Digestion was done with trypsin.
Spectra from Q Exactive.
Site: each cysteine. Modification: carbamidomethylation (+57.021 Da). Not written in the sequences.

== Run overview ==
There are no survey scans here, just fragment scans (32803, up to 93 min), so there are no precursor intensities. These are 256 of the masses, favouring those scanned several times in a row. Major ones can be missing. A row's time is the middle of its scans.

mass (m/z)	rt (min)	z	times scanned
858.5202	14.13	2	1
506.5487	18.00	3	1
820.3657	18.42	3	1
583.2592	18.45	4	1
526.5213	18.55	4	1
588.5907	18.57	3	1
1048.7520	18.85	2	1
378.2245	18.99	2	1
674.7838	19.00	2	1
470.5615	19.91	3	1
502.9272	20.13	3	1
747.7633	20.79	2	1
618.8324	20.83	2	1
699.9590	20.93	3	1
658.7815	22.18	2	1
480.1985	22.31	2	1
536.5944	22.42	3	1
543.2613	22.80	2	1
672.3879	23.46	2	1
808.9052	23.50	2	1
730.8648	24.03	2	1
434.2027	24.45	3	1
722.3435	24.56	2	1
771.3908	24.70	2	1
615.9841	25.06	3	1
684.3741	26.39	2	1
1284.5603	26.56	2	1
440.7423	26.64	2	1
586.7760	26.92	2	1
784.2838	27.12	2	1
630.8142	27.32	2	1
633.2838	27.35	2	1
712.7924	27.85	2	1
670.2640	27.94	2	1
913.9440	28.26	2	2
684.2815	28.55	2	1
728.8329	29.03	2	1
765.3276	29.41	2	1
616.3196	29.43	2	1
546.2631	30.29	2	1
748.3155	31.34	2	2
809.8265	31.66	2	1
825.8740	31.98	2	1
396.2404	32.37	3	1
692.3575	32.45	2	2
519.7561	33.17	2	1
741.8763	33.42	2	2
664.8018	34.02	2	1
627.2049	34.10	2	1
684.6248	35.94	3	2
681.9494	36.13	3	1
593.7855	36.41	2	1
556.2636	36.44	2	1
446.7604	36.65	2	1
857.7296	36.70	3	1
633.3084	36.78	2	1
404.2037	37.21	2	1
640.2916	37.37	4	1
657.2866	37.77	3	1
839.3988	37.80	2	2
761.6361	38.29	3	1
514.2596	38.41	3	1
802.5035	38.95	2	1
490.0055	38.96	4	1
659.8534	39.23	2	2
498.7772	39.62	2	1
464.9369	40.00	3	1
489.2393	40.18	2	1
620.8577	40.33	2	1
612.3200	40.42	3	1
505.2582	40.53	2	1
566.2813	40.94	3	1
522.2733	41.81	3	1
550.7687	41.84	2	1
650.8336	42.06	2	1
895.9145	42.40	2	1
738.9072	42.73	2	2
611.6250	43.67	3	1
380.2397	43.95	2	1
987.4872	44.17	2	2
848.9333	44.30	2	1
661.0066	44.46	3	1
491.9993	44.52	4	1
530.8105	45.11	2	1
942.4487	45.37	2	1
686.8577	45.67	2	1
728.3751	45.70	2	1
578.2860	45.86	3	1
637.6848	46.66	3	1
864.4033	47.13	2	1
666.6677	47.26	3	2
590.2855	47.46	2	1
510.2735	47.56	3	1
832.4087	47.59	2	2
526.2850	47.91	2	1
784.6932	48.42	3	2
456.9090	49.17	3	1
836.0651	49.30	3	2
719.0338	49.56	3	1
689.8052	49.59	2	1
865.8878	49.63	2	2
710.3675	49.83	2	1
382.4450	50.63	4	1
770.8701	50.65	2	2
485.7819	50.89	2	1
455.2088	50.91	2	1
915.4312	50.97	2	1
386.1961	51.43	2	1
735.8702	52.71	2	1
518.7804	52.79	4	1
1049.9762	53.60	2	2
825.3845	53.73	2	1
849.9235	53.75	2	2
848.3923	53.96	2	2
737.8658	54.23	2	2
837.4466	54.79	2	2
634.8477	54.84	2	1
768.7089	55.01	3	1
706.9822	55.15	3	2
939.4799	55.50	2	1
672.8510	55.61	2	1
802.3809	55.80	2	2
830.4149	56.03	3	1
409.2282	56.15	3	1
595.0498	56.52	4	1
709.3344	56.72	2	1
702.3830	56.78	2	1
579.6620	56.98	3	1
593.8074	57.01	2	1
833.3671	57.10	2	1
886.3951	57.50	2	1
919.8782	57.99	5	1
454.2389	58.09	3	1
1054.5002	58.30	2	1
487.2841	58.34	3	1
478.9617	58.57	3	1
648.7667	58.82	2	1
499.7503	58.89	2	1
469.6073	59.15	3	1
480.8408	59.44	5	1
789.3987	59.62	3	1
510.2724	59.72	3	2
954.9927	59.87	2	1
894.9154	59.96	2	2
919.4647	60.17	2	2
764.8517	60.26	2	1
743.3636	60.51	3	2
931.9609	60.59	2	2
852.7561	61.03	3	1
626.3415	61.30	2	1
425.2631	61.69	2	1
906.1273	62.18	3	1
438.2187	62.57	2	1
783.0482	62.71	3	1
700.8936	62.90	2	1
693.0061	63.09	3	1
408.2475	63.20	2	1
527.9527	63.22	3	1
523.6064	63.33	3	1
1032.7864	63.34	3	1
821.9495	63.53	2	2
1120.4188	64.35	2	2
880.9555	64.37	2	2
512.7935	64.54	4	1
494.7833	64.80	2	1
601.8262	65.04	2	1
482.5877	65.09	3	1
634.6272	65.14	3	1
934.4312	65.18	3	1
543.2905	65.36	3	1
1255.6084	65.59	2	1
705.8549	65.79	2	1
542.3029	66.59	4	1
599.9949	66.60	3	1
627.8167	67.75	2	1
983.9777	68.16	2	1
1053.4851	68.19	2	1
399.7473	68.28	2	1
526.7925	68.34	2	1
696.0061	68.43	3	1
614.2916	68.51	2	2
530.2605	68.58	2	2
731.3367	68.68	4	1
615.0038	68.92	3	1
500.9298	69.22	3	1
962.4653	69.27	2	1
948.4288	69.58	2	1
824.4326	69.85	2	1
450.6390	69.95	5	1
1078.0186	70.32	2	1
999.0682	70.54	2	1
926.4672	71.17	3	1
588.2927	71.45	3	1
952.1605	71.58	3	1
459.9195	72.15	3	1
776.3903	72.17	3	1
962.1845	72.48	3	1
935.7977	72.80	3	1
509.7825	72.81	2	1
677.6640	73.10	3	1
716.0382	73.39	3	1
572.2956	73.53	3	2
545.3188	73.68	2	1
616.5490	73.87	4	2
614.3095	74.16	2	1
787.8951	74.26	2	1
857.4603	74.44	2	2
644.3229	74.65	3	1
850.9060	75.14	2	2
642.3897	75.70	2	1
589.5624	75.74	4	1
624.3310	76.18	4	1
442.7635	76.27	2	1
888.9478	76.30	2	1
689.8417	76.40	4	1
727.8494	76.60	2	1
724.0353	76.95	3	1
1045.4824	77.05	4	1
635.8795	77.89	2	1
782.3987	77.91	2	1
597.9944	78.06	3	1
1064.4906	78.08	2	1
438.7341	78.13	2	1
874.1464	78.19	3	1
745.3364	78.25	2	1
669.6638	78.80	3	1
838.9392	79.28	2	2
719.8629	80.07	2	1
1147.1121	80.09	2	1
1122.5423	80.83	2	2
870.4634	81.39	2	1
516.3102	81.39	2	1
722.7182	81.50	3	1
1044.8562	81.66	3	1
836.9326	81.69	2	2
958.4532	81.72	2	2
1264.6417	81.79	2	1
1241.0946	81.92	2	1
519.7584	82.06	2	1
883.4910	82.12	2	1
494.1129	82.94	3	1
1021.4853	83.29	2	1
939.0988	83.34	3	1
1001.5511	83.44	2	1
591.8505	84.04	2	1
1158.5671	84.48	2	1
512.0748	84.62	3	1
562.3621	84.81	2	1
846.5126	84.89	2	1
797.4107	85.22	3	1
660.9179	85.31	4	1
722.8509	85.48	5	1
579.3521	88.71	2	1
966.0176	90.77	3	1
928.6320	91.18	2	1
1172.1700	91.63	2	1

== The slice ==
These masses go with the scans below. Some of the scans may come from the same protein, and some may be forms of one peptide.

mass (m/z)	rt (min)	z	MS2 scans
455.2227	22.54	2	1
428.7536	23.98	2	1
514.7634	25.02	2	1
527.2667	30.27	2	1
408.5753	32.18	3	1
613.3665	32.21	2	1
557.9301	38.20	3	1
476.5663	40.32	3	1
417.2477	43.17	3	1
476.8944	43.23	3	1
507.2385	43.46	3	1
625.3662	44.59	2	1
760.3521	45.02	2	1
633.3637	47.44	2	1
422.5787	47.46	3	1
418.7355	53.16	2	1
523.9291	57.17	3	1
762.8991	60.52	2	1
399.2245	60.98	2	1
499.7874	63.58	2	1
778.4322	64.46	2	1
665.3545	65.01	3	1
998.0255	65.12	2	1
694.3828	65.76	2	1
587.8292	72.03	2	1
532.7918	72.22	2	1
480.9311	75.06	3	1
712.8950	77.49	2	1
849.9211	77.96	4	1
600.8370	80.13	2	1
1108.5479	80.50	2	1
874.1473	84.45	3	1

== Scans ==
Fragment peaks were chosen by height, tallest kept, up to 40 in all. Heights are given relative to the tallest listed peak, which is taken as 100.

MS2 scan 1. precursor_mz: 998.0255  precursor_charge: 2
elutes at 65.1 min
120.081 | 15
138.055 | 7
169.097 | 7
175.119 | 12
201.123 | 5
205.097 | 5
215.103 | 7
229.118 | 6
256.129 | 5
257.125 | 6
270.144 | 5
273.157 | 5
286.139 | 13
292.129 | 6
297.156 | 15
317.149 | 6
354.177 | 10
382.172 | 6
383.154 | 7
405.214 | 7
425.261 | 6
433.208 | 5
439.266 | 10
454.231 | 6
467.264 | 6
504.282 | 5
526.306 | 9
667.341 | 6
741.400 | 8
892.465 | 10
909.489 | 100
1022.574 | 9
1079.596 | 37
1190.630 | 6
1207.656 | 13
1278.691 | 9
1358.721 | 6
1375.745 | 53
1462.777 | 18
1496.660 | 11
Possible identities:
* VDLGFSPAQGLPASQTHLR picked at isotope +1: 99%
Annotated peaks: 175.119 (y1), 425.261 (y3), 526.306 (y4), 741.400 (y6), 909.489 (y8), 1022.574 (y9), 1079.596 (y10), 1207.656 (y11), 1278.691 (y12), 1375.745 (y13), 1462.777 (y14), 215.103 (b2), 892.465 (y8-NH3), 1190.630 (y11-NH3), 1358.721 (y13-NH3), 169.097 (int(PA)), 201.123 (int(DL-CO)), 205.097 (int(GF)), 229.118 (int(DL)), 256.129 (int(SPA)), 257.125 (int(AQG)), 286.139 (int(DLG)), 292.129 (int(GFS)), 297.156 (int(PAQ)), 354.177 (int(PAQG)), 405.214 (int(LGFS)), 433.208 (int(DLGF)), 467.264 (int(PAQGL)), 120.081 (imm F)

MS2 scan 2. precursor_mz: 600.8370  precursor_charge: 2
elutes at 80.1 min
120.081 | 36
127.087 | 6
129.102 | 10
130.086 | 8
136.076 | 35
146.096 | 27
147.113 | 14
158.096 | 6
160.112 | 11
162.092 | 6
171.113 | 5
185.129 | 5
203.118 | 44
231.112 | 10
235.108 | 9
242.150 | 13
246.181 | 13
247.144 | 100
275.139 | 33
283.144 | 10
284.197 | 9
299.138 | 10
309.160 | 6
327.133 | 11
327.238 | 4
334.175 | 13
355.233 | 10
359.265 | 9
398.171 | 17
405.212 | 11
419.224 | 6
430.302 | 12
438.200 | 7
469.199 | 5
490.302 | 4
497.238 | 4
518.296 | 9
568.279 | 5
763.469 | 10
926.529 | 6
Possible identities:
* (+26.02)-TFYYAVALVK: 85%
Annotated peaks: 147.113 (y1), 246.181 (y2), 359.265 (y3), 430.302 (y4), 763.469 (y7), 926.529 (y8), 275.139 (b2), 438.200 (b3), 129.102 (y1-H2O), 130.086 (y1-NH3), 247.144 (a2), 171.113 (int(AV)), 185.129 (int(AL)), 235.108 (int(YA)), 242.150 (int(AVA)), 284.197 (int(VAL)), 299.138 (int(YY-CO)), 327.133 (int(YY)), 334.175 (int(YAV)), 355.233 (int(AVAL)), 398.171 (int(YYA)), 405.212 (int(YAVA)), 497.238 (int(YYAV)), 120.081 (imm F), 136.076 (imm Y)

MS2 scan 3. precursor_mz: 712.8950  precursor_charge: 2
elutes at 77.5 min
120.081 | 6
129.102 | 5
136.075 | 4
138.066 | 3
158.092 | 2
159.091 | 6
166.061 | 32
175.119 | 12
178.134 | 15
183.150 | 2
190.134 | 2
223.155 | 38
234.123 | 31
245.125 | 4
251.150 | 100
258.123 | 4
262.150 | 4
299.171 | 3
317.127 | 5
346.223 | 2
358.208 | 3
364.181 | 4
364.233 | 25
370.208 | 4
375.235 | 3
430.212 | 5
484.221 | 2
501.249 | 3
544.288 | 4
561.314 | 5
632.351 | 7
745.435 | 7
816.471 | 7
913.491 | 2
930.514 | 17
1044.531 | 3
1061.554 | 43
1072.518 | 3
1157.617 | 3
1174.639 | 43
Possible identities:
* LHIMNALAWLSR: 99%
Annotated peaks: 175.119 (y1), 262.150 (y2), 375.235 (y3), 561.314 (y4), 632.351 (y5), 745.435 (y6), 816.471 (y7), 930.514 (y8), 1061.554 (y9), 1174.639 (y10), 251.150 (b2), 364.233 (b3), 158.092 (y1-NH3), 245.125 (y2-NH3), 358.208 (y3-NH3), 544.288 (y4-NH3), 913.491 (y8-NH3), 1044.531 (y9-NH3), 1157.617 (y10-NH3), 346.223 (b3-H2O), 223.155 (a2), 258.123 (int(AW)), 299.171 (int(NAL)), 317.127 (int(MNA)), 370.208 (int(NALA)), 430.212 (int(IMNA)), 159.091 (imm W)

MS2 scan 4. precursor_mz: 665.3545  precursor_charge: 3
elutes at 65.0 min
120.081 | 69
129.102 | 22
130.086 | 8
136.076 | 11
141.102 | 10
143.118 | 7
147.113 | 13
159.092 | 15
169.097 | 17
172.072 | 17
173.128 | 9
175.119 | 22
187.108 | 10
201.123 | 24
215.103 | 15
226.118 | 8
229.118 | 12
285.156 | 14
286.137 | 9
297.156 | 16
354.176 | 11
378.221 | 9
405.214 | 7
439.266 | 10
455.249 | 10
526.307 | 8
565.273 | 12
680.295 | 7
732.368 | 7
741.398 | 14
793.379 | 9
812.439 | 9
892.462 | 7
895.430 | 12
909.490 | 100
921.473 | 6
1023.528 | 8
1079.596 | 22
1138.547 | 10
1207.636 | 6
Possible identities:
* VDLGFSPAQGLPASQTHLR: 90%
Annotated peaks: 175.119 (y1), 526.307 (y4), 741.398 (y6), 812.439 (y7), 909.490 (y8), 455.249 (y8 2+), 1079.596 (y10), 215.103 (b2), 892.462 (y8-NH3), 187.108 (a2), 141.102 (int(PA-CO)), 169.097 (int(PA)), 201.123 (int(DL-CO)), 229.118 (int(DL)), 286.137 (int(DLG)), 297.156 (int(PAQ)), 354.176 (int(PAQG)), 405.214 (int(LGFS)), 120.081 (imm F)

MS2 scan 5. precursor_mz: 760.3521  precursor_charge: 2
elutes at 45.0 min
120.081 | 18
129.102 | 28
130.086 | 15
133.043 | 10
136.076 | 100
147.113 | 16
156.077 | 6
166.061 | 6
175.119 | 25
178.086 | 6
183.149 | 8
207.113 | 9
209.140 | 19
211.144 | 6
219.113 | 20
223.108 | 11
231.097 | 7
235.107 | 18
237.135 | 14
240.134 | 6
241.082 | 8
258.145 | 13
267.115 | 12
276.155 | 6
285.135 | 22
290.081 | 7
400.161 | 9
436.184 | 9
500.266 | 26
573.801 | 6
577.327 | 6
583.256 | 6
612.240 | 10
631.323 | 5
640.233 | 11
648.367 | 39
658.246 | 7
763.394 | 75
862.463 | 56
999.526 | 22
Possible identities:
* EEDFHVDATTTVR: 99%
Annotated peaks: 175.119 (y1), 577.327 (y5), 648.367 (y6), 763.394 (y7), 862.463 (y8), 999.526 (y9), 500.266 (y9 2+), 573.801 (y10 2+), 658.246 (b5), 241.082 (b2-H2O), 640.233 (b5-H2O), 231.097 (a2), 209.140 (int(HV-CO)), 237.135 (int(HV)), 285.135 (int(FH)), 400.161 (int(DFH)), 120.081 (imm F)

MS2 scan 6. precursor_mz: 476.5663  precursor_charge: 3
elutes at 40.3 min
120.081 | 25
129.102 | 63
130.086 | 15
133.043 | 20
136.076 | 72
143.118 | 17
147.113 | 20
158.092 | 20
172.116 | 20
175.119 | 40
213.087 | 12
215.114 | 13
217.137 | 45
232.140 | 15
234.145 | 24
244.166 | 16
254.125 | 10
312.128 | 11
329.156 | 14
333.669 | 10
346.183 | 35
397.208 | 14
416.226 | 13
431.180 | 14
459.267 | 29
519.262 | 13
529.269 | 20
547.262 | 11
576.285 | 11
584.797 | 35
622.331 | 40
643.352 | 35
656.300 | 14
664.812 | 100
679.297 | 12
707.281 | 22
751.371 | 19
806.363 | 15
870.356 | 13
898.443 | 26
Possible identities:
* VCNRFEYLNGR: 99%
Annotated peaks: 175.119 (y1), 232.140 (y2), 346.183 (y3), 459.267 (y4), 622.331 (y5), 751.371 (y6), 898.443 (y7), 584.797 (y9 2+), 664.812 (y10 2+), 806.363 (b6), 158.092 (y1-NH3), 215.114 (y2-NH3), 329.156 (y3-NH3), 519.262 (y8-NH3 2+), 576.285 (y9-NH3 2+), 656.300 (y10-NH3 2+), 431.180 (int(CNR)), 547.262 (int(NRFE)), 120.081 (imm F), 133.043 (imm C(cam)), 136.076 (imm Y)

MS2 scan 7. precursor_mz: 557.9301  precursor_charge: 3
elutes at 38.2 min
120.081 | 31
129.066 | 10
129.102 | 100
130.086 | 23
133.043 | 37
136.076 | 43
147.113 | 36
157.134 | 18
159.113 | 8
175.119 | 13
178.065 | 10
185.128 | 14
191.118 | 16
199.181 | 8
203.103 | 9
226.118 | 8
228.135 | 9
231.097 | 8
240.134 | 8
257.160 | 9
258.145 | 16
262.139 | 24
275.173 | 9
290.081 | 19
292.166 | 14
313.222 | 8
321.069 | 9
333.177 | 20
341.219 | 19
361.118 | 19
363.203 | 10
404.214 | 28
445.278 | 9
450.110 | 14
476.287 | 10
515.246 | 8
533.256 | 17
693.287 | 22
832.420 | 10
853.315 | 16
Possible identities:
* YKAILTECCEAADK: 99%
Annotated peaks: 147.113 (y1), 262.139 (y2), 333.177 (y3), 404.214 (y4), 533.256 (y5), 693.287 (y6), 853.315 (y7), 292.166 (b2), 363.203 (b3), 476.287 (b4), 129.102 (y1-H2O), 130.086 (y1-NH3), 515.246 (y5-H2O), 313.222 (int(KAI)), 361.118 (int(CEA)), 450.110 (int(ECC)), 133.043 (imm C(cam)), 136.076 (imm Y)

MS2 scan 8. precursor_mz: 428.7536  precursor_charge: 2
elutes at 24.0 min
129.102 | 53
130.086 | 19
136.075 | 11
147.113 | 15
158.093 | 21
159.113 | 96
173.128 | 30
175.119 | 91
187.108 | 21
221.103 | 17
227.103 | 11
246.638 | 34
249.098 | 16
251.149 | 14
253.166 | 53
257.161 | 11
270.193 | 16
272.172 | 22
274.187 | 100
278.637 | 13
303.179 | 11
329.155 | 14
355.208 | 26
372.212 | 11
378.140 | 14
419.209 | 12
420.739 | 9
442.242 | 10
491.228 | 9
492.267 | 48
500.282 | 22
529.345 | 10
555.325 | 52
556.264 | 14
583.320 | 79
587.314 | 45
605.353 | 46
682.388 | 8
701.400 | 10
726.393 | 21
Possible identities:
* IRSPEVR: 99%
Annotated peaks: 175.119 (y1), 274.187 (y2), 500.282 (y4), 587.314 (y5), 372.212 (y6 2+), 270.193 (b2), 583.320 (b5), 682.388 (b6), 158.093 (y1-NH3), 257.161 (y2-NH3), 726.393 (y6-NH3), 253.166 (b2-NH3), 555.325 (a5), 227.103 (int(PE))

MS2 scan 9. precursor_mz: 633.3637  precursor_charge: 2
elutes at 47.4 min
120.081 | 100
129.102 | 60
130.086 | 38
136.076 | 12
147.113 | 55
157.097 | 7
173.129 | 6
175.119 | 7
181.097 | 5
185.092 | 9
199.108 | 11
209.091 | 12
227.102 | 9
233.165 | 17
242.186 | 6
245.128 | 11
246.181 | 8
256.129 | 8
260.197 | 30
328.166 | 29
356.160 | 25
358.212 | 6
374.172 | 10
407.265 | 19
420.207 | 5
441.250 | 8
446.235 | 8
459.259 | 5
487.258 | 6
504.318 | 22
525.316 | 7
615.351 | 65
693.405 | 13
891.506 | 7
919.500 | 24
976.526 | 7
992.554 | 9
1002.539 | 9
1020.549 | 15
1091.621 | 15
Possible identities:
* (+42.01)-VNIRPAPETVK: 85%
Annotated peaks: 147.113 (y1), 246.181 (y2), 256.129 (b2), 525.316 (b4), 693.405 (b6), 919.500 (b8), 1020.549 (b9), 129.102 (y1-H2O), 130.086 (y1-NH3), 1002.539 (b9-H2O), 891.506 (a8), 992.554 (a9)

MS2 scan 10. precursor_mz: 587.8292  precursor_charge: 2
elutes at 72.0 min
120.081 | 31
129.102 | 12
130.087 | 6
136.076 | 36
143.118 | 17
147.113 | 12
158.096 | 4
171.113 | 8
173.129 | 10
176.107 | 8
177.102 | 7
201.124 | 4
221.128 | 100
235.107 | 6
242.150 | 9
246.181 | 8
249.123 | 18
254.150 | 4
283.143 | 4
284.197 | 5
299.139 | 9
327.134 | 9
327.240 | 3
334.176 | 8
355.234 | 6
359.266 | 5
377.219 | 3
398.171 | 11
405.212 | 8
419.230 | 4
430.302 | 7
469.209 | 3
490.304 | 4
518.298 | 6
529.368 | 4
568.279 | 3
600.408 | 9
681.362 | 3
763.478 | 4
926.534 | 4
Compared with scan 2, the neutral mass is about 26.02 Da lighter. Shared peaks include that scan's y1, y2, y3, y4, y7 and y8. Shifted by that mass: scan 2's b2 to 249.123.
Possible identities:
* TFYYAVALVK: 99%
Annotated peaks: 147.113 (y1), 246.181 (y2), 359.266 (y3), 430.302 (y4), 529.368 (y5), 600.408 (y6), 763.478 (y7), 926.534 (y8), 249.123 (b2), 129.102 (y1-H2O), 130.087 (y1-NH3), 221.128 (a2), 143.118 (int(AV-CO)), 171.113 (int(AV)), 235.107 (int(YA)), 242.150 (int(AVA)), 284.197 (int(VAL)), 299.139 (int(YY-CO)), 327.134 (int(YY)), 334.176 (int(YAV)), 355.234 (int(AVAL)), 398.171 (int(YYA)), 405.212 (int(YAVA)), 120.081 (imm F), 136.076 (imm Y)

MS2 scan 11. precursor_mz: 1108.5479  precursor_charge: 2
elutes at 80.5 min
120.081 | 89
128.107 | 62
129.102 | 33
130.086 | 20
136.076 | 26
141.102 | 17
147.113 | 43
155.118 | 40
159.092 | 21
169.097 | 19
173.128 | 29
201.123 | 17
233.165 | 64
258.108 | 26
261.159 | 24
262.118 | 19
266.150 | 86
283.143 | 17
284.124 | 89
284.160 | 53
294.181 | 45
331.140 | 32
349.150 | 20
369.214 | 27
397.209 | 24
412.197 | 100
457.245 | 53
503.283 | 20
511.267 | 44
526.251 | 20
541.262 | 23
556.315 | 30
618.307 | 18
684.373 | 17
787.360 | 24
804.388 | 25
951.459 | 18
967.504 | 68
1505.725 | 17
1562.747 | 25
Possible identities:
* IFGGSPADIENFPWQVYFK picked at isotope +1: 90%
Annotated peaks: 147.113 (y1), 294.181 (y2), 457.245 (y3), 556.315 (y4), 684.373 (y5), 967.504 (y7), 261.159 (b2), 129.102 (y1-H2O), 130.086 (y1-NH3), 233.165 (a2), 262.118 (int(FGG)), 284.124 (int(PAD)), 349.150 (int(FGGS)), 397.209 (int(PADI)), 412.197 (int(PWQ)), 511.267 (int(PWQV)), 526.251 (int(PADIE)), 120.081 (imm F), 136.076 (imm Y), 159.092 (imm W)

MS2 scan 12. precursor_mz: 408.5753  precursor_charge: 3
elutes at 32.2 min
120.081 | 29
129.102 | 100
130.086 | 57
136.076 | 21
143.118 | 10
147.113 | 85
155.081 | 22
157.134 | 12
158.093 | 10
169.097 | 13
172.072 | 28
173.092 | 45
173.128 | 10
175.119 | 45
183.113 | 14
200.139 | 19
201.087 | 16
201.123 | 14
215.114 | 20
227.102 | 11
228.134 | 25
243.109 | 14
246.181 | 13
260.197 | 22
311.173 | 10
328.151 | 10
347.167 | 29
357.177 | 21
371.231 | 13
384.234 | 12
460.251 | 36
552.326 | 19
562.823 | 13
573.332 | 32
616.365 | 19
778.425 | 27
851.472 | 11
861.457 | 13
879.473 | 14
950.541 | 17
Possible identities:
* VNIRPAPETVK: 90%
Annotated peaks: 147.113 (y1), 246.181 (y2), 573.332 (y5), 562.823 (y10 2+), 129.102 (y1-H2O), 130.086 (y1-NH3), 328.151 (int(PET)), 384.234 (int(NIR))

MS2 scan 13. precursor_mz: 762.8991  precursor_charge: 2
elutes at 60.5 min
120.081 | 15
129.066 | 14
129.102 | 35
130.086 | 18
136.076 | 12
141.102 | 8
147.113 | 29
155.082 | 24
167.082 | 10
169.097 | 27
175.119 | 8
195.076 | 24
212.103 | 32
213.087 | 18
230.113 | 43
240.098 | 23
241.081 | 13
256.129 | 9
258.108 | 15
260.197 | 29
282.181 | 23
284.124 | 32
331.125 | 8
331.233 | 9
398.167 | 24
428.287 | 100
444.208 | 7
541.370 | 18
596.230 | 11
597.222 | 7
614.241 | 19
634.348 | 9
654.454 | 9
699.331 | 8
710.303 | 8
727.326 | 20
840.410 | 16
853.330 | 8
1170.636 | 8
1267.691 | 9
Possible identities:
* QEPGENSEILPALK: 99%
Annotated peaks: 147.113 (y1), 260.197 (y2), 331.233 (y3), 428.287 (y4), 541.370 (y5), 654.454 (y6), 1170.636 (y11), 1267.691 (y12), 634.348 (y12 2+), 258.108 (b2), 129.102 (y1-H2O), 130.086 (y1-NH3), 240.098 (b2-H2O), 241.081 (b2-NH3), 853.330 (b8-H2O), 230.113 (a2), 141.102 (int(PA-CO)), 155.082 (int(PG)), 169.097 (int(PA)), 282.181 (int(LPA)), 284.124 (int(EPG)), 331.125 (int(ENS)), 398.167 (int(PGEN)), 444.208 (int(NSEI)), 614.241 (int(PGENSE))

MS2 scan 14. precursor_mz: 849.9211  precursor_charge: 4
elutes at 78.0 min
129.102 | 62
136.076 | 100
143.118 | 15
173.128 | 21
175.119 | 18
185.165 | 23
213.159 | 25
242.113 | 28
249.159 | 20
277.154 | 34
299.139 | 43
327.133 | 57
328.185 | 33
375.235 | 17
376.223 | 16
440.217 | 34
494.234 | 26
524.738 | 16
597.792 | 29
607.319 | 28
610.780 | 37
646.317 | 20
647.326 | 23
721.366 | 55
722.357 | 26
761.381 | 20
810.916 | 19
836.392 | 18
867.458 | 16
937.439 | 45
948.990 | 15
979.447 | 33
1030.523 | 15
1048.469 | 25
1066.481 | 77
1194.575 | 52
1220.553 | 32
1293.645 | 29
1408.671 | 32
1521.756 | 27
Possible identities:
* VADAHLDGAESATVYYLVLDVKETDCSVLSR: 99%
Annotated peaks: 175.119 (y1), 375.235 (y3), 721.366 (y6), 836.392 (y7), 937.439 (y8), 1194.575 (y10), 597.792 (y10 2+), 1293.645 (y11), 647.326 (y11 2+), 1408.671 (y12), 1521.756 (y13), 761.381 (y13 2+), 810.916 (y14 2+), 867.458 (y15 2+), 948.990 (y16 2+), 1030.523 (y17 2+), 494.234 (b5), 607.319 (b6), 979.447 (b10), 1066.481 (b11), 1048.469 (b11-H2O), 524.738 (b11-H2O 2+), 1220.553 (b13-H2O), 610.780 (b13-H2O 2+), 143.118 (a2), 185.165 (int(LV-CO)), 213.159 (int(LV)), 249.159 (int(YL-CO)), 277.154 (int(YL)), 299.139 (int(YY-CO)), 327.133 (int(YY)), 328.185 (int(VLD)), 376.223 (int(YLV)), 440.217 (int(YYL)), 136.076 (imm Y)

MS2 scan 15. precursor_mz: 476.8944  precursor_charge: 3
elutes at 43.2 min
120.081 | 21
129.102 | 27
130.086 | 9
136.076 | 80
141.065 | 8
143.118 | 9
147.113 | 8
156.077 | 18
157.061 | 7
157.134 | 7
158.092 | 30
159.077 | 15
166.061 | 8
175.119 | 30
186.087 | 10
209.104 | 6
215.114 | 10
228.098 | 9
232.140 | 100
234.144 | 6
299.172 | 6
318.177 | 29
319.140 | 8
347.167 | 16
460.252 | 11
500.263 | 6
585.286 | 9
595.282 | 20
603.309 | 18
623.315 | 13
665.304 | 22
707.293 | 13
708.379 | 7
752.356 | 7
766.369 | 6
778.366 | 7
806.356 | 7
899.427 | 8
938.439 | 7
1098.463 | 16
Relative to scan 6, the neutral mass is about 0.98 Da heavier. Recurring here: that scan's b6, y1 and y2. Shifted by that mass: scan 6's y3 to 347.167, y4 to 460.252, y5 to 623.315, y6 to 752.356, y7 to 899.427.
Possible identities:
* VCNRFEYLN(+0.98)GR: 99%
Annotated peaks: 175.119 (y1), 232.140 (y2), 347.167 (y3), 460.252 (y4), 623.315 (y5), 752.356 (y6), 899.427 (y7), 585.286 (y9 2+), 665.304 (y10 2+), 806.356 (b6), 158.092 (y1-NH3), 215.114 (y2-NH3), 778.366 (a6), 120.081 (imm F), 136.076 (imm Y)

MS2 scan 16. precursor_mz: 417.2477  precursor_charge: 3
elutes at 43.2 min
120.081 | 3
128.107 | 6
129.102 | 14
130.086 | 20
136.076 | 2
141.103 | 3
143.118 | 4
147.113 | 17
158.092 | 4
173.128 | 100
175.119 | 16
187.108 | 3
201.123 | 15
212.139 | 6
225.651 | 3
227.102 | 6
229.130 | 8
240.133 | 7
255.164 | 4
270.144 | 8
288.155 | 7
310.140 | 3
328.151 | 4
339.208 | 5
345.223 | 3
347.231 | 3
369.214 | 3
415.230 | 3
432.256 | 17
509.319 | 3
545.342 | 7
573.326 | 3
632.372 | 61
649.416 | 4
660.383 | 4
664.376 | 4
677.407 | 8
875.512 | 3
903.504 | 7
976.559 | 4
Compared with scan 9, this peptide measures about 15.99 Da lighter. Recurring here: scan 9's y1. Moved by the same mass: scan 9's b2 to 240.133, b4 to 509.319, b6 to 677.407, b8 to 903.504.
Possible identities:
* (+26.02)-VNIRPAPETVK: 85%
Annotated peaks: 147.113 (y1), 347.231 (y3), 573.326 (y5), 240.133 (b2), 509.319 (b4), 255.164 (b4 2+), 677.407 (b6), 339.208 (b6 2+), 903.504 (b8), 129.102 (y1-H2O), 130.086 (y1-NH3), 660.383 (b6-NH3), 212.139 (a2), 649.416 (a6), 875.512 (a8), 310.140 (int(PET-H2O)), 328.151 (int(PET))

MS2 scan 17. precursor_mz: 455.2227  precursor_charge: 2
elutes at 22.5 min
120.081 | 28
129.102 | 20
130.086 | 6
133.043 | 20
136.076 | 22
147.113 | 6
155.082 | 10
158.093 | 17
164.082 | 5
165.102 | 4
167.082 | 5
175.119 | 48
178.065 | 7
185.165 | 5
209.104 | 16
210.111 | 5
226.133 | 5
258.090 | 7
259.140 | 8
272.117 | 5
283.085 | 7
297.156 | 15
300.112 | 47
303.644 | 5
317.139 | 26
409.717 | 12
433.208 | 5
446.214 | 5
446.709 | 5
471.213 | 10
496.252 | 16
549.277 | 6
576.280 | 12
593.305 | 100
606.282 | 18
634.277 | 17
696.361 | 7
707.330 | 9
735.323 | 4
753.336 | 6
Possible identities:
* CRPGYTR: 99%
Annotated peaks: 175.119 (y1), 496.252 (y4), 593.305 (y5), 297.156 (y5 2+), 317.139 (b2), 471.213 (b4), 634.277 (b5), 735.323 (b6), 158.093 (y1-NH3), 259.140 (y2-NH3), 576.280 (y5-NH3), 300.112 (b2-NH3), 133.043 (a1), 606.282 (a5), 707.330 (a6), 446.214 (precursor-H2O 2+), 446.709 (precursor-NH3 2+), 155.082 (int(PG)), 136.076 (imm Y)

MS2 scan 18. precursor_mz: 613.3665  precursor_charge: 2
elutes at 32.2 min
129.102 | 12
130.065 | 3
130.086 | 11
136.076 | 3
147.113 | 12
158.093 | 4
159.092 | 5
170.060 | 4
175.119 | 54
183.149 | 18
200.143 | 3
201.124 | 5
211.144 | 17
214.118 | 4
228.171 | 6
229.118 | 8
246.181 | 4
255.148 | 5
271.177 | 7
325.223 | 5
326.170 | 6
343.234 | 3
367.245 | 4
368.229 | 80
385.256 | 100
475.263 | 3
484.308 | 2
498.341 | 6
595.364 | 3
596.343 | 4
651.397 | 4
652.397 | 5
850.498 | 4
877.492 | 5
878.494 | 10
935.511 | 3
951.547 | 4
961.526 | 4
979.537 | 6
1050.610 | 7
Possible identities:
* VNIRPAPETVK picked at isotope +2: 80%
Annotated peaks: 147.113 (y1), 246.181 (y2), 214.118 (b2), 651.397 (b6), 877.492 (b8), 129.102 (y1-H2O), 130.086 (y1-NH3), 228.171 (y2-H2O), 652.397 (b6 iso1), 878.494 (b8 iso1)

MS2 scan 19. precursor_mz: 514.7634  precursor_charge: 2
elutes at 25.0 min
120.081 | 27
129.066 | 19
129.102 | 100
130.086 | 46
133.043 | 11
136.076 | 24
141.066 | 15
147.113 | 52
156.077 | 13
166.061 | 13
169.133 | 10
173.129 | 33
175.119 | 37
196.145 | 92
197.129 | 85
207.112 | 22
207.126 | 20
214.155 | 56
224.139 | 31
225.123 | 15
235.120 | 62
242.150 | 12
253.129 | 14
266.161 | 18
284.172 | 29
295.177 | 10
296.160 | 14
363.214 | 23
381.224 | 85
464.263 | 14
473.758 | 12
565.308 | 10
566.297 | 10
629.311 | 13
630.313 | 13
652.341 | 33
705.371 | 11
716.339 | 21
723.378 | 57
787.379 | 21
Possible identities:
* QLASTM(+15.99)PHK: 99%
Annotated peaks: 147.113 (y1), 284.172 (y2), 381.224 (y3), 629.311 (y5), 716.339 (y6), 787.379 (y7), 242.150 (b2), 129.102 (y1-H2O), 130.086 (y1-NH3), 266.161 (y2-H2O), 363.214 (y3-H2O), 464.263 (y4-CH4SO), 565.308 (y5-CH4SO), 652.341 (y6-CH4SO), 723.378 (y7-CH4SO), 224.139 (b2-H2O), 225.123 (b2-NH3), 295.177 (b3-H2O), 296.160 (b3-NH3), 214.155 (a2)

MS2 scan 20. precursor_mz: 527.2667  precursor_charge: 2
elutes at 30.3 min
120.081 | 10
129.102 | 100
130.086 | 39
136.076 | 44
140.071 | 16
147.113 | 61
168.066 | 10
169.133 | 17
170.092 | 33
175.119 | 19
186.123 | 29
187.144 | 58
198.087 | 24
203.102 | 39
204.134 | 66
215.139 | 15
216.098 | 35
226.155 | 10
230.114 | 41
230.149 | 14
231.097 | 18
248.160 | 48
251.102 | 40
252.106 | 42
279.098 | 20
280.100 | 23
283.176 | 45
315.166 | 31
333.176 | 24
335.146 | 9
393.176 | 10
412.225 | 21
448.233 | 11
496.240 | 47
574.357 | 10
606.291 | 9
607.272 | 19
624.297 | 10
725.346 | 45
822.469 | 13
Possible identities:
* GGTLTQYEGK: 98%
Annotated peaks: 147.113 (y1), 204.134 (y2), 333.176 (y3), 496.240 (y4), 624.297 (y5), 725.346 (y6), 216.098 (b3), 129.102 (y1-H2O), 130.086 (y1-NH3), 186.123 (y2-H2O), 315.166 (y3-H2O), 606.291 (y5-H2O), 607.272 (y5-NH3), 198.087 (b3-H2O), 187.144 (int(TL-CO)), 215.139 (int(TL)), 230.114 (int(TQ)), 393.176 (int(TQY)), 136.076 (imm Y)

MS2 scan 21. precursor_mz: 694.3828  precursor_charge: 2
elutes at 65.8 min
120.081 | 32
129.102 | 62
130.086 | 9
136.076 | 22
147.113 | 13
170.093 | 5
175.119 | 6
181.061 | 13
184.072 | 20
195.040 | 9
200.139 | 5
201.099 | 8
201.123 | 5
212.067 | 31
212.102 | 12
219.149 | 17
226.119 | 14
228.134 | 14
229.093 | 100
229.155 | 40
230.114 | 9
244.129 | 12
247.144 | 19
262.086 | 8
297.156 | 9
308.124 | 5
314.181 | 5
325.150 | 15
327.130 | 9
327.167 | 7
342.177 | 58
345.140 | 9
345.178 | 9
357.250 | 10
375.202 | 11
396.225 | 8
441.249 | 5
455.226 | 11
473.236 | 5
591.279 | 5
Possible identities:
* NNLVFVQTDKPI: 75%
Annotated peaks: 229.155 (y2), 357.250 (y3), 229.093 (b2), 342.177 (b3), 441.249 (b4), 212.067 (b2-NH3), 325.150 (b3-NH3), 201.099 (a2), 314.181 (a3), 200.139 (int(NL-CO)), 212.102 (int(QT-H2O)), 219.149 (int(VF-CO)), 228.134 (int(NL)), 230.114 (int(QT)), 244.129 (int(DK)), 247.144 (int(VF)), 327.130 (int(QTD-H2O)), 327.167 (int(TDK-H2O)), 345.140 (int(QTD)), 345.178 (int(TDK)), 375.202 (int(FVQ)), 473.236 (int(QTDK)), 120.081 (imm F)

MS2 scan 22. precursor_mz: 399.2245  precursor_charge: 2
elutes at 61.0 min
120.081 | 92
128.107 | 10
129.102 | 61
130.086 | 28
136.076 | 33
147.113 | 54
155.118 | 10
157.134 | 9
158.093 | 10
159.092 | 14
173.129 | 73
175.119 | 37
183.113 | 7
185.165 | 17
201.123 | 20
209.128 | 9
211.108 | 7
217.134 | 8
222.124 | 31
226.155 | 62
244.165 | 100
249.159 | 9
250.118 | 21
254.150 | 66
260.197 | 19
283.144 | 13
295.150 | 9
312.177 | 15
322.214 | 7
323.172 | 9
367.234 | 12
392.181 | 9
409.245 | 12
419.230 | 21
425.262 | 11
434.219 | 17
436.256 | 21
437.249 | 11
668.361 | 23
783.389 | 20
Possible identities: no confident match

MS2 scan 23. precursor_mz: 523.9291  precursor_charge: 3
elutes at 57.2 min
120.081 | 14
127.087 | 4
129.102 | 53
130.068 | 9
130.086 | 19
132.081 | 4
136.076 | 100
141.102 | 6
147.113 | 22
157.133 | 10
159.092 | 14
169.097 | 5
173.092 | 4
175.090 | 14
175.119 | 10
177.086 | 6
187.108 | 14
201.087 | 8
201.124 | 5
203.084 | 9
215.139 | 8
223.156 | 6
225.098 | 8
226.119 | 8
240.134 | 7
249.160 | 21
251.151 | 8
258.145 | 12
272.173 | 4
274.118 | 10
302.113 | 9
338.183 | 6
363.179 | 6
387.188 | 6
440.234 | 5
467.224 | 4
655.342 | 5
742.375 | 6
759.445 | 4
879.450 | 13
Possible identities:
* YLDWIHSHIEEK: 90%
Annotated peaks: 147.113 (y1), 655.342 (y5), 742.375 (y6), 129.102 (y1-H2O), 130.086 (y1-NH3), 258.145 (y2-H2O), 130.068 (y2-NH3 2+), 387.188 (y3-H2O), 363.179 (y6-NH3 2+), 249.160 (a2), 223.156 (int(IH-CO)), 225.098 (int(HS)), 251.151 (int(IH)), 274.118 (int(DW-CO)), 302.113 (int(DW)), 338.183 (int(IHS)), 467.224 (int(SHIE)), 136.076 (imm Y), 159.092 (imm W)

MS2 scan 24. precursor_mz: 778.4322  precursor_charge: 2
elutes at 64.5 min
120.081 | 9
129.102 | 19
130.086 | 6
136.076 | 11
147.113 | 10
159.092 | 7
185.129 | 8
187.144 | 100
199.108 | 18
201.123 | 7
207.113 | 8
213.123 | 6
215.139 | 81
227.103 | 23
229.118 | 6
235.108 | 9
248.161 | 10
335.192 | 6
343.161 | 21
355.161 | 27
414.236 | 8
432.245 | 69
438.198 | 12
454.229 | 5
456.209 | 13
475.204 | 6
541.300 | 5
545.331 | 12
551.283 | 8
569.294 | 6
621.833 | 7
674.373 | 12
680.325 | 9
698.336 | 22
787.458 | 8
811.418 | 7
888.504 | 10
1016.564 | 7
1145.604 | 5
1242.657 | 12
Possible identities:
* TIVPEQTIEIPSTK: 99%
Annotated peaks: 147.113 (y1), 248.161 (y2), 335.192 (y3), 432.245 (y4), 545.331 (y5), 674.373 (y6), 787.458 (y7), 888.504 (y8), 1016.564 (y9), 1145.604 (y10), 1242.657 (y11), 621.833 (y11 2+), 215.139 (b2), 129.102 (y1-H2O), 130.086 (y1-NH3), 414.236 (y4-H2O), 187.144 (a2), 199.108 (int(PE-CO)), 227.103 (int(PE)), 355.161 (int(PEQ)), 454.229 (int(VPEQ)), 456.209 (int(PEQT)), 569.294 (int(PEQTI)), 698.336 (int(PEQTIE))

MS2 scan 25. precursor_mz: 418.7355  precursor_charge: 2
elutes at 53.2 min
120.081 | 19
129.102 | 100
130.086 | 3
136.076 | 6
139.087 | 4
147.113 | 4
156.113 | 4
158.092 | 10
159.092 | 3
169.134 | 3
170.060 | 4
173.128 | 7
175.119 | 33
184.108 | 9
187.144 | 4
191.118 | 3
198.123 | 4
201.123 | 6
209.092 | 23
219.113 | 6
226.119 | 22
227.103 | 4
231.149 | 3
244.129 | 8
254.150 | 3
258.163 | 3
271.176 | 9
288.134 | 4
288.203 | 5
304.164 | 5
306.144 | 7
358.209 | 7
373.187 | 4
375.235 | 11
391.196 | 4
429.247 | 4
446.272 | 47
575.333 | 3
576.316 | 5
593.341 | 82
Possible identities:
* KGFISER: 25%
Annotated peaks: 175.119 (y1), 304.164 (y2), 391.196 (y3), 446.272 (b4), 158.092 (y1-NH3), 373.187 (y3-H2O), 244.129 (y4-NH3 2+), 429.247 (b4-NH3), 120.081 (imm F)

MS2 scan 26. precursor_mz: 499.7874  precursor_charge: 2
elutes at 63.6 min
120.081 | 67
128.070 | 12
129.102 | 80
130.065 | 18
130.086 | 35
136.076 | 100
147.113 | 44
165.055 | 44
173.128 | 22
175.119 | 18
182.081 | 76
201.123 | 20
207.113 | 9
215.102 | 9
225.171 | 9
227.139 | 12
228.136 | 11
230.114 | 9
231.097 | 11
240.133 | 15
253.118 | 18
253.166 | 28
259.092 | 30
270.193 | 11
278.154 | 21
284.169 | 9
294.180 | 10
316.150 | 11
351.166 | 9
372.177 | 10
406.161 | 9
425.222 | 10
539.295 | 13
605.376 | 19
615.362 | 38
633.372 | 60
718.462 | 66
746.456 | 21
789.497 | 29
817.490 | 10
Possible identities:
* RILYSIAY: 95%
Annotated peaks: 182.081 (y1), 253.118 (y2), 270.193 (b2), 633.372 (b5), 746.456 (b6), 817.490 (b7), 253.166 (b2-NH3), 615.362 (b5-H2O), 605.376 (a5), 718.462 (a6), 789.497 (a7), 136.076 (imm Y)

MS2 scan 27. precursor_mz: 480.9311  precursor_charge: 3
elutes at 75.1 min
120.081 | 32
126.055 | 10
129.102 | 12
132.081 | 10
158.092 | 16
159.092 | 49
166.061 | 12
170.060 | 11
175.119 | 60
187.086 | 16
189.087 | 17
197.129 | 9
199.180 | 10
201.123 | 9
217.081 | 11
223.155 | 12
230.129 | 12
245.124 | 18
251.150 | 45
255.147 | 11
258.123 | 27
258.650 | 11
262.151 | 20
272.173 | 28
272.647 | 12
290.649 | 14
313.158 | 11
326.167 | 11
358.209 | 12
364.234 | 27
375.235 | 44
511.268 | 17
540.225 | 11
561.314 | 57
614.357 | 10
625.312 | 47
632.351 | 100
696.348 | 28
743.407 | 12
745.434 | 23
Compared with scan 3, the neutral mass is about 16.00 Da heavier. Recurring here: scan 3's b2, b3, y1, y2, y3, y4, y5 and y6.
Possible identities:
* LHIM(+15.99)NALAWLSR: 99%
Annotated peaks: 175.119 (y1), 262.151 (y2), 375.235 (y3), 561.314 (y4), 632.351 (y5), 745.434 (y6), 251.150 (b2), 364.234 (b3), 511.268 (b4), 625.312 (b5), 313.158 (b5 2+), 696.348 (b6), 158.092 (y1-NH3), 245.124 (y2-NH3), 358.209 (y3-NH3), 272.647 (y4-NH3 2+), 223.155 (a2), 201.123 (int(LS)), 230.129 (int(AW-CO)), 258.123 (int(AW)), 159.092 (imm W)

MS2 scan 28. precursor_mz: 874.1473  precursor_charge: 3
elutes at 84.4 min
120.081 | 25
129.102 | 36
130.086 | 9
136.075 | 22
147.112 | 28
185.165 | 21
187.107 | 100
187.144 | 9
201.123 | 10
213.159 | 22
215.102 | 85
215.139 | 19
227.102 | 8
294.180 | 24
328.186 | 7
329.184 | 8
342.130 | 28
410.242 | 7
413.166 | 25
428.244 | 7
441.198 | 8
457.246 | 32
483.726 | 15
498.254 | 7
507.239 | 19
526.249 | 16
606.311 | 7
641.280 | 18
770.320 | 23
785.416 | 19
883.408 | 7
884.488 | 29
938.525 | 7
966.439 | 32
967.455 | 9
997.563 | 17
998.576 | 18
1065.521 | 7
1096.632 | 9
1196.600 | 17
Possible identities:
* DVLPEDAIDELTVLVLVNTIYFK picked at isotope +1: 90%
Annotated peaks: 147.112 (y1), 294.180 (y2), 457.246 (y3), 785.416 (y6), 884.488 (y7), 997.563 (y8), 1096.632 (y9), 215.102 (b2), 328.186 (b3), 129.102 (y1-H2O), 130.086 (y1-NH3), 187.107 (a2), 185.165 (int(VL-CO)), 187.144 (int(LT-CO)), 201.123 (int(TV)), 213.159 (int(VL)), 215.139 (int(LT)), 227.102 (int(PE)), 342.130 (int(PED)), 413.166 (int(PEDA)), 526.249 (int(PEDAI)), 641.280 (int(PEDAID)), 120.081 (imm F), 136.075 (imm Y)

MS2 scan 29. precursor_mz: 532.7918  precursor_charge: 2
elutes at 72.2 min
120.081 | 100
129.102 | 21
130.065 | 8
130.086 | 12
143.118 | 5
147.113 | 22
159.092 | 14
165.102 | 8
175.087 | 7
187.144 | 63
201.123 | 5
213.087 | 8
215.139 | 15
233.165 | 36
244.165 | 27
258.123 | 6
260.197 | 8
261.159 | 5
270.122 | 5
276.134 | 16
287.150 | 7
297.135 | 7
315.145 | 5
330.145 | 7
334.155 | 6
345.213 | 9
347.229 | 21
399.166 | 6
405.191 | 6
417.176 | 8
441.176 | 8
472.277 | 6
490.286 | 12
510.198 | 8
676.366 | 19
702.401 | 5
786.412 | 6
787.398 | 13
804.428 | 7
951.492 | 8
Possible identities:
* LASKEFQNK: 60%
Annotated peaks: 147.113 (y1), 261.159 (y2), 951.492 (y8), 676.366 (b6), 804.428 (b7), 129.102 (y1-H2O), 130.086 (y1-NH3), 786.412 (b7-H2O), 787.398 (b7-NH3), 244.165 (a3), 120.081 (imm F)

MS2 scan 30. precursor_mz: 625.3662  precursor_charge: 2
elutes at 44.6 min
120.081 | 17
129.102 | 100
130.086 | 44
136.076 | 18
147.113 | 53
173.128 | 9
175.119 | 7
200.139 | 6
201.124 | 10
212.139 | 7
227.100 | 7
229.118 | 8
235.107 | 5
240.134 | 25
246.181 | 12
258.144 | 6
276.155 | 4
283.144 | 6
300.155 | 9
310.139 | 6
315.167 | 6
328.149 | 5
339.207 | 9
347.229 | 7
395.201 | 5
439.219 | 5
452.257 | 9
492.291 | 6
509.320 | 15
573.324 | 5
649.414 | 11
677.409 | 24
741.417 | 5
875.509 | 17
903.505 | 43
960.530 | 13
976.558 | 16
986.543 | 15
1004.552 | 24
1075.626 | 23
Same neutral mass as scan 16, at another charge. Recurring here: scan 16's b2, b4, b6, b6 2+, b8, y1, y3 and y5.
Possible identities:
* (+26.02)-VNIRPAPETVK: 90%
Annotated peaks: 147.113 (y1), 246.181 (y2), 347.229 (y3), 573.324 (y5), 741.417 (y7), 240.134 (b2), 509.320 (b4), 677.409 (b6), 339.207 (b6 2+), 903.505 (b8), 452.257 (b8 2+), 1004.552 (b9), 129.102 (y1-H2O), 130.086 (y1-NH3), 492.291 (b4-NH3), 986.543 (b9-H2O), 212.139 (a2), 649.414 (a6), 875.509 (a8), 976.558 (a9), 173.128 (int(TV-CO)), 201.124 (int(TV)), 310.139 (int(PET-H2O)), 328.149 (int(PET))

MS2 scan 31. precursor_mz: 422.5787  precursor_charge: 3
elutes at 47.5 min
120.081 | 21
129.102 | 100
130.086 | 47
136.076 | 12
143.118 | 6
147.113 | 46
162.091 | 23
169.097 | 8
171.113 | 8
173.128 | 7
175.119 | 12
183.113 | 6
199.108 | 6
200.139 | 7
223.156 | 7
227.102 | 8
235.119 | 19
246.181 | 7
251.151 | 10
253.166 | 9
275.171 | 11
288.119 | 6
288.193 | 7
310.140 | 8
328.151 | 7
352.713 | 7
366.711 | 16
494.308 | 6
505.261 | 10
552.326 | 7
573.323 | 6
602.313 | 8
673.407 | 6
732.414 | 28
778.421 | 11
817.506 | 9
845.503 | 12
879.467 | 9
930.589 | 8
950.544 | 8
Possible identities:
* (+42.01)-VNIRPAPETVK: 40%
Annotated peaks: 147.113 (y1), 246.181 (y2), 573.323 (y5), 129.102 (y1-H2O), 130.086 (y1-NH3)

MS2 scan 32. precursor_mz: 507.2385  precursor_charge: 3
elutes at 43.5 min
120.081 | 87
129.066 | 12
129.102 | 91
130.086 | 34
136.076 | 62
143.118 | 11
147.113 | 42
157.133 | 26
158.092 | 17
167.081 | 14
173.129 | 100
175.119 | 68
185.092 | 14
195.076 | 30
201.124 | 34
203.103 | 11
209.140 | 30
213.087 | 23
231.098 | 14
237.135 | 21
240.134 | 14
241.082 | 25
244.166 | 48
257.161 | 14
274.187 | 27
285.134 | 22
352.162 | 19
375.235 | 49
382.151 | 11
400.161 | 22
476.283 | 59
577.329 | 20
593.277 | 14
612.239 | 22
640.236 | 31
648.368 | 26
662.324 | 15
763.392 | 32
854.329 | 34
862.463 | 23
The same neutral mass as scan 5, in a different charge state, but 2 min earlier. Recurring here: scan 5's y1, y5, y6, y7 and y8.
Possible identities:
* EEDFHVDATTTVR: 99%
Annotated peaks: 175.119 (y1), 274.187 (y2), 375.235 (y3), 476.283 (y4), 577.329 (y5), 648.368 (y6), 763.392 (y7), 862.463 (y8), 158.092 (y1-NH3), 257.161 (y2-NH3), 241.082 (b2-H2O), 640.236 (b5-H2O), 854.329 (b7-H2O), 231.098 (a2), 173.129 (int(TV-CO)), 185.092 (int(TT-H2O)), 201.124 (int(TV)), 203.103 (int(TT)), 209.140 (int(HV-CO)), 237.135 (int(HV)), 285.134 (int(FH)), 352.162 (int(HVD)), 400.161 (int(DFH)), 120.081 (imm F)

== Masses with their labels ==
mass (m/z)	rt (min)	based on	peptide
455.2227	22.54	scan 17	CRPGYTR
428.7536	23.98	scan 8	IRSPEVR
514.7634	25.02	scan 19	QLASTM(+15.99)PHK
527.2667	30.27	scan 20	GGTLTQYEGK
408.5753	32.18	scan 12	VNIRPAPETVK
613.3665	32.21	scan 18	VNIRPAPETVK picked at isotope +2 (uncertain)
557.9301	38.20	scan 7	YKAILTECCEAADK
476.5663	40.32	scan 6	VCNRFEYLNGR
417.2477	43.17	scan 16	(+26.02)-VNIRPAPETVK
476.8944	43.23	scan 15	VCNRFEYLN(+0.98)GR
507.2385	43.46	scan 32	EEDFHVDATTTVR
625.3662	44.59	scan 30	(+26.02)-VNIRPAPETVK
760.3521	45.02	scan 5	EEDFHVDATTTVR
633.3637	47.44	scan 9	(+42.01)-VNIRPAPETVK
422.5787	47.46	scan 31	(+42.01)-VNIRPAPETVK (only a guess)
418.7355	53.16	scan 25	KGFISER (only a guess)
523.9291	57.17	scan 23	YLDWIHSHIEEK
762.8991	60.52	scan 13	QEPGENSEILPALK
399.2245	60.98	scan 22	no label
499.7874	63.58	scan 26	RILYSIAY
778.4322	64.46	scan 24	TIVPEQTIEIPSTK
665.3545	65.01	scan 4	VDLGFSPAQGLPASQTHLR
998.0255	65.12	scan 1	VDLGFSPAQGLPASQTHLR picked at isotope +1
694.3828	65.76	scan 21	NNLVFVQTDKPI (uncertain)
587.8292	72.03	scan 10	TFYYAVALVK
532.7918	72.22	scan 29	LASKEFQNK (uncertain)
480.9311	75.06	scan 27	LHIM(+15.99)NALAWLSR
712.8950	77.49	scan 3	LHIMNALAWLSR
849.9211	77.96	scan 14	VADAHLDGAESATVYYLVLDVKETDCSVLSR
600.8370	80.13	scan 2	(+26.02)-TFYYAVALVK
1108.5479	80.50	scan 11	IFGGSPADIENFPWQVYFK picked at isotope +1
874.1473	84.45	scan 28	DVLPEDAIDELTVLVLVNTIYFK picked at isotope +1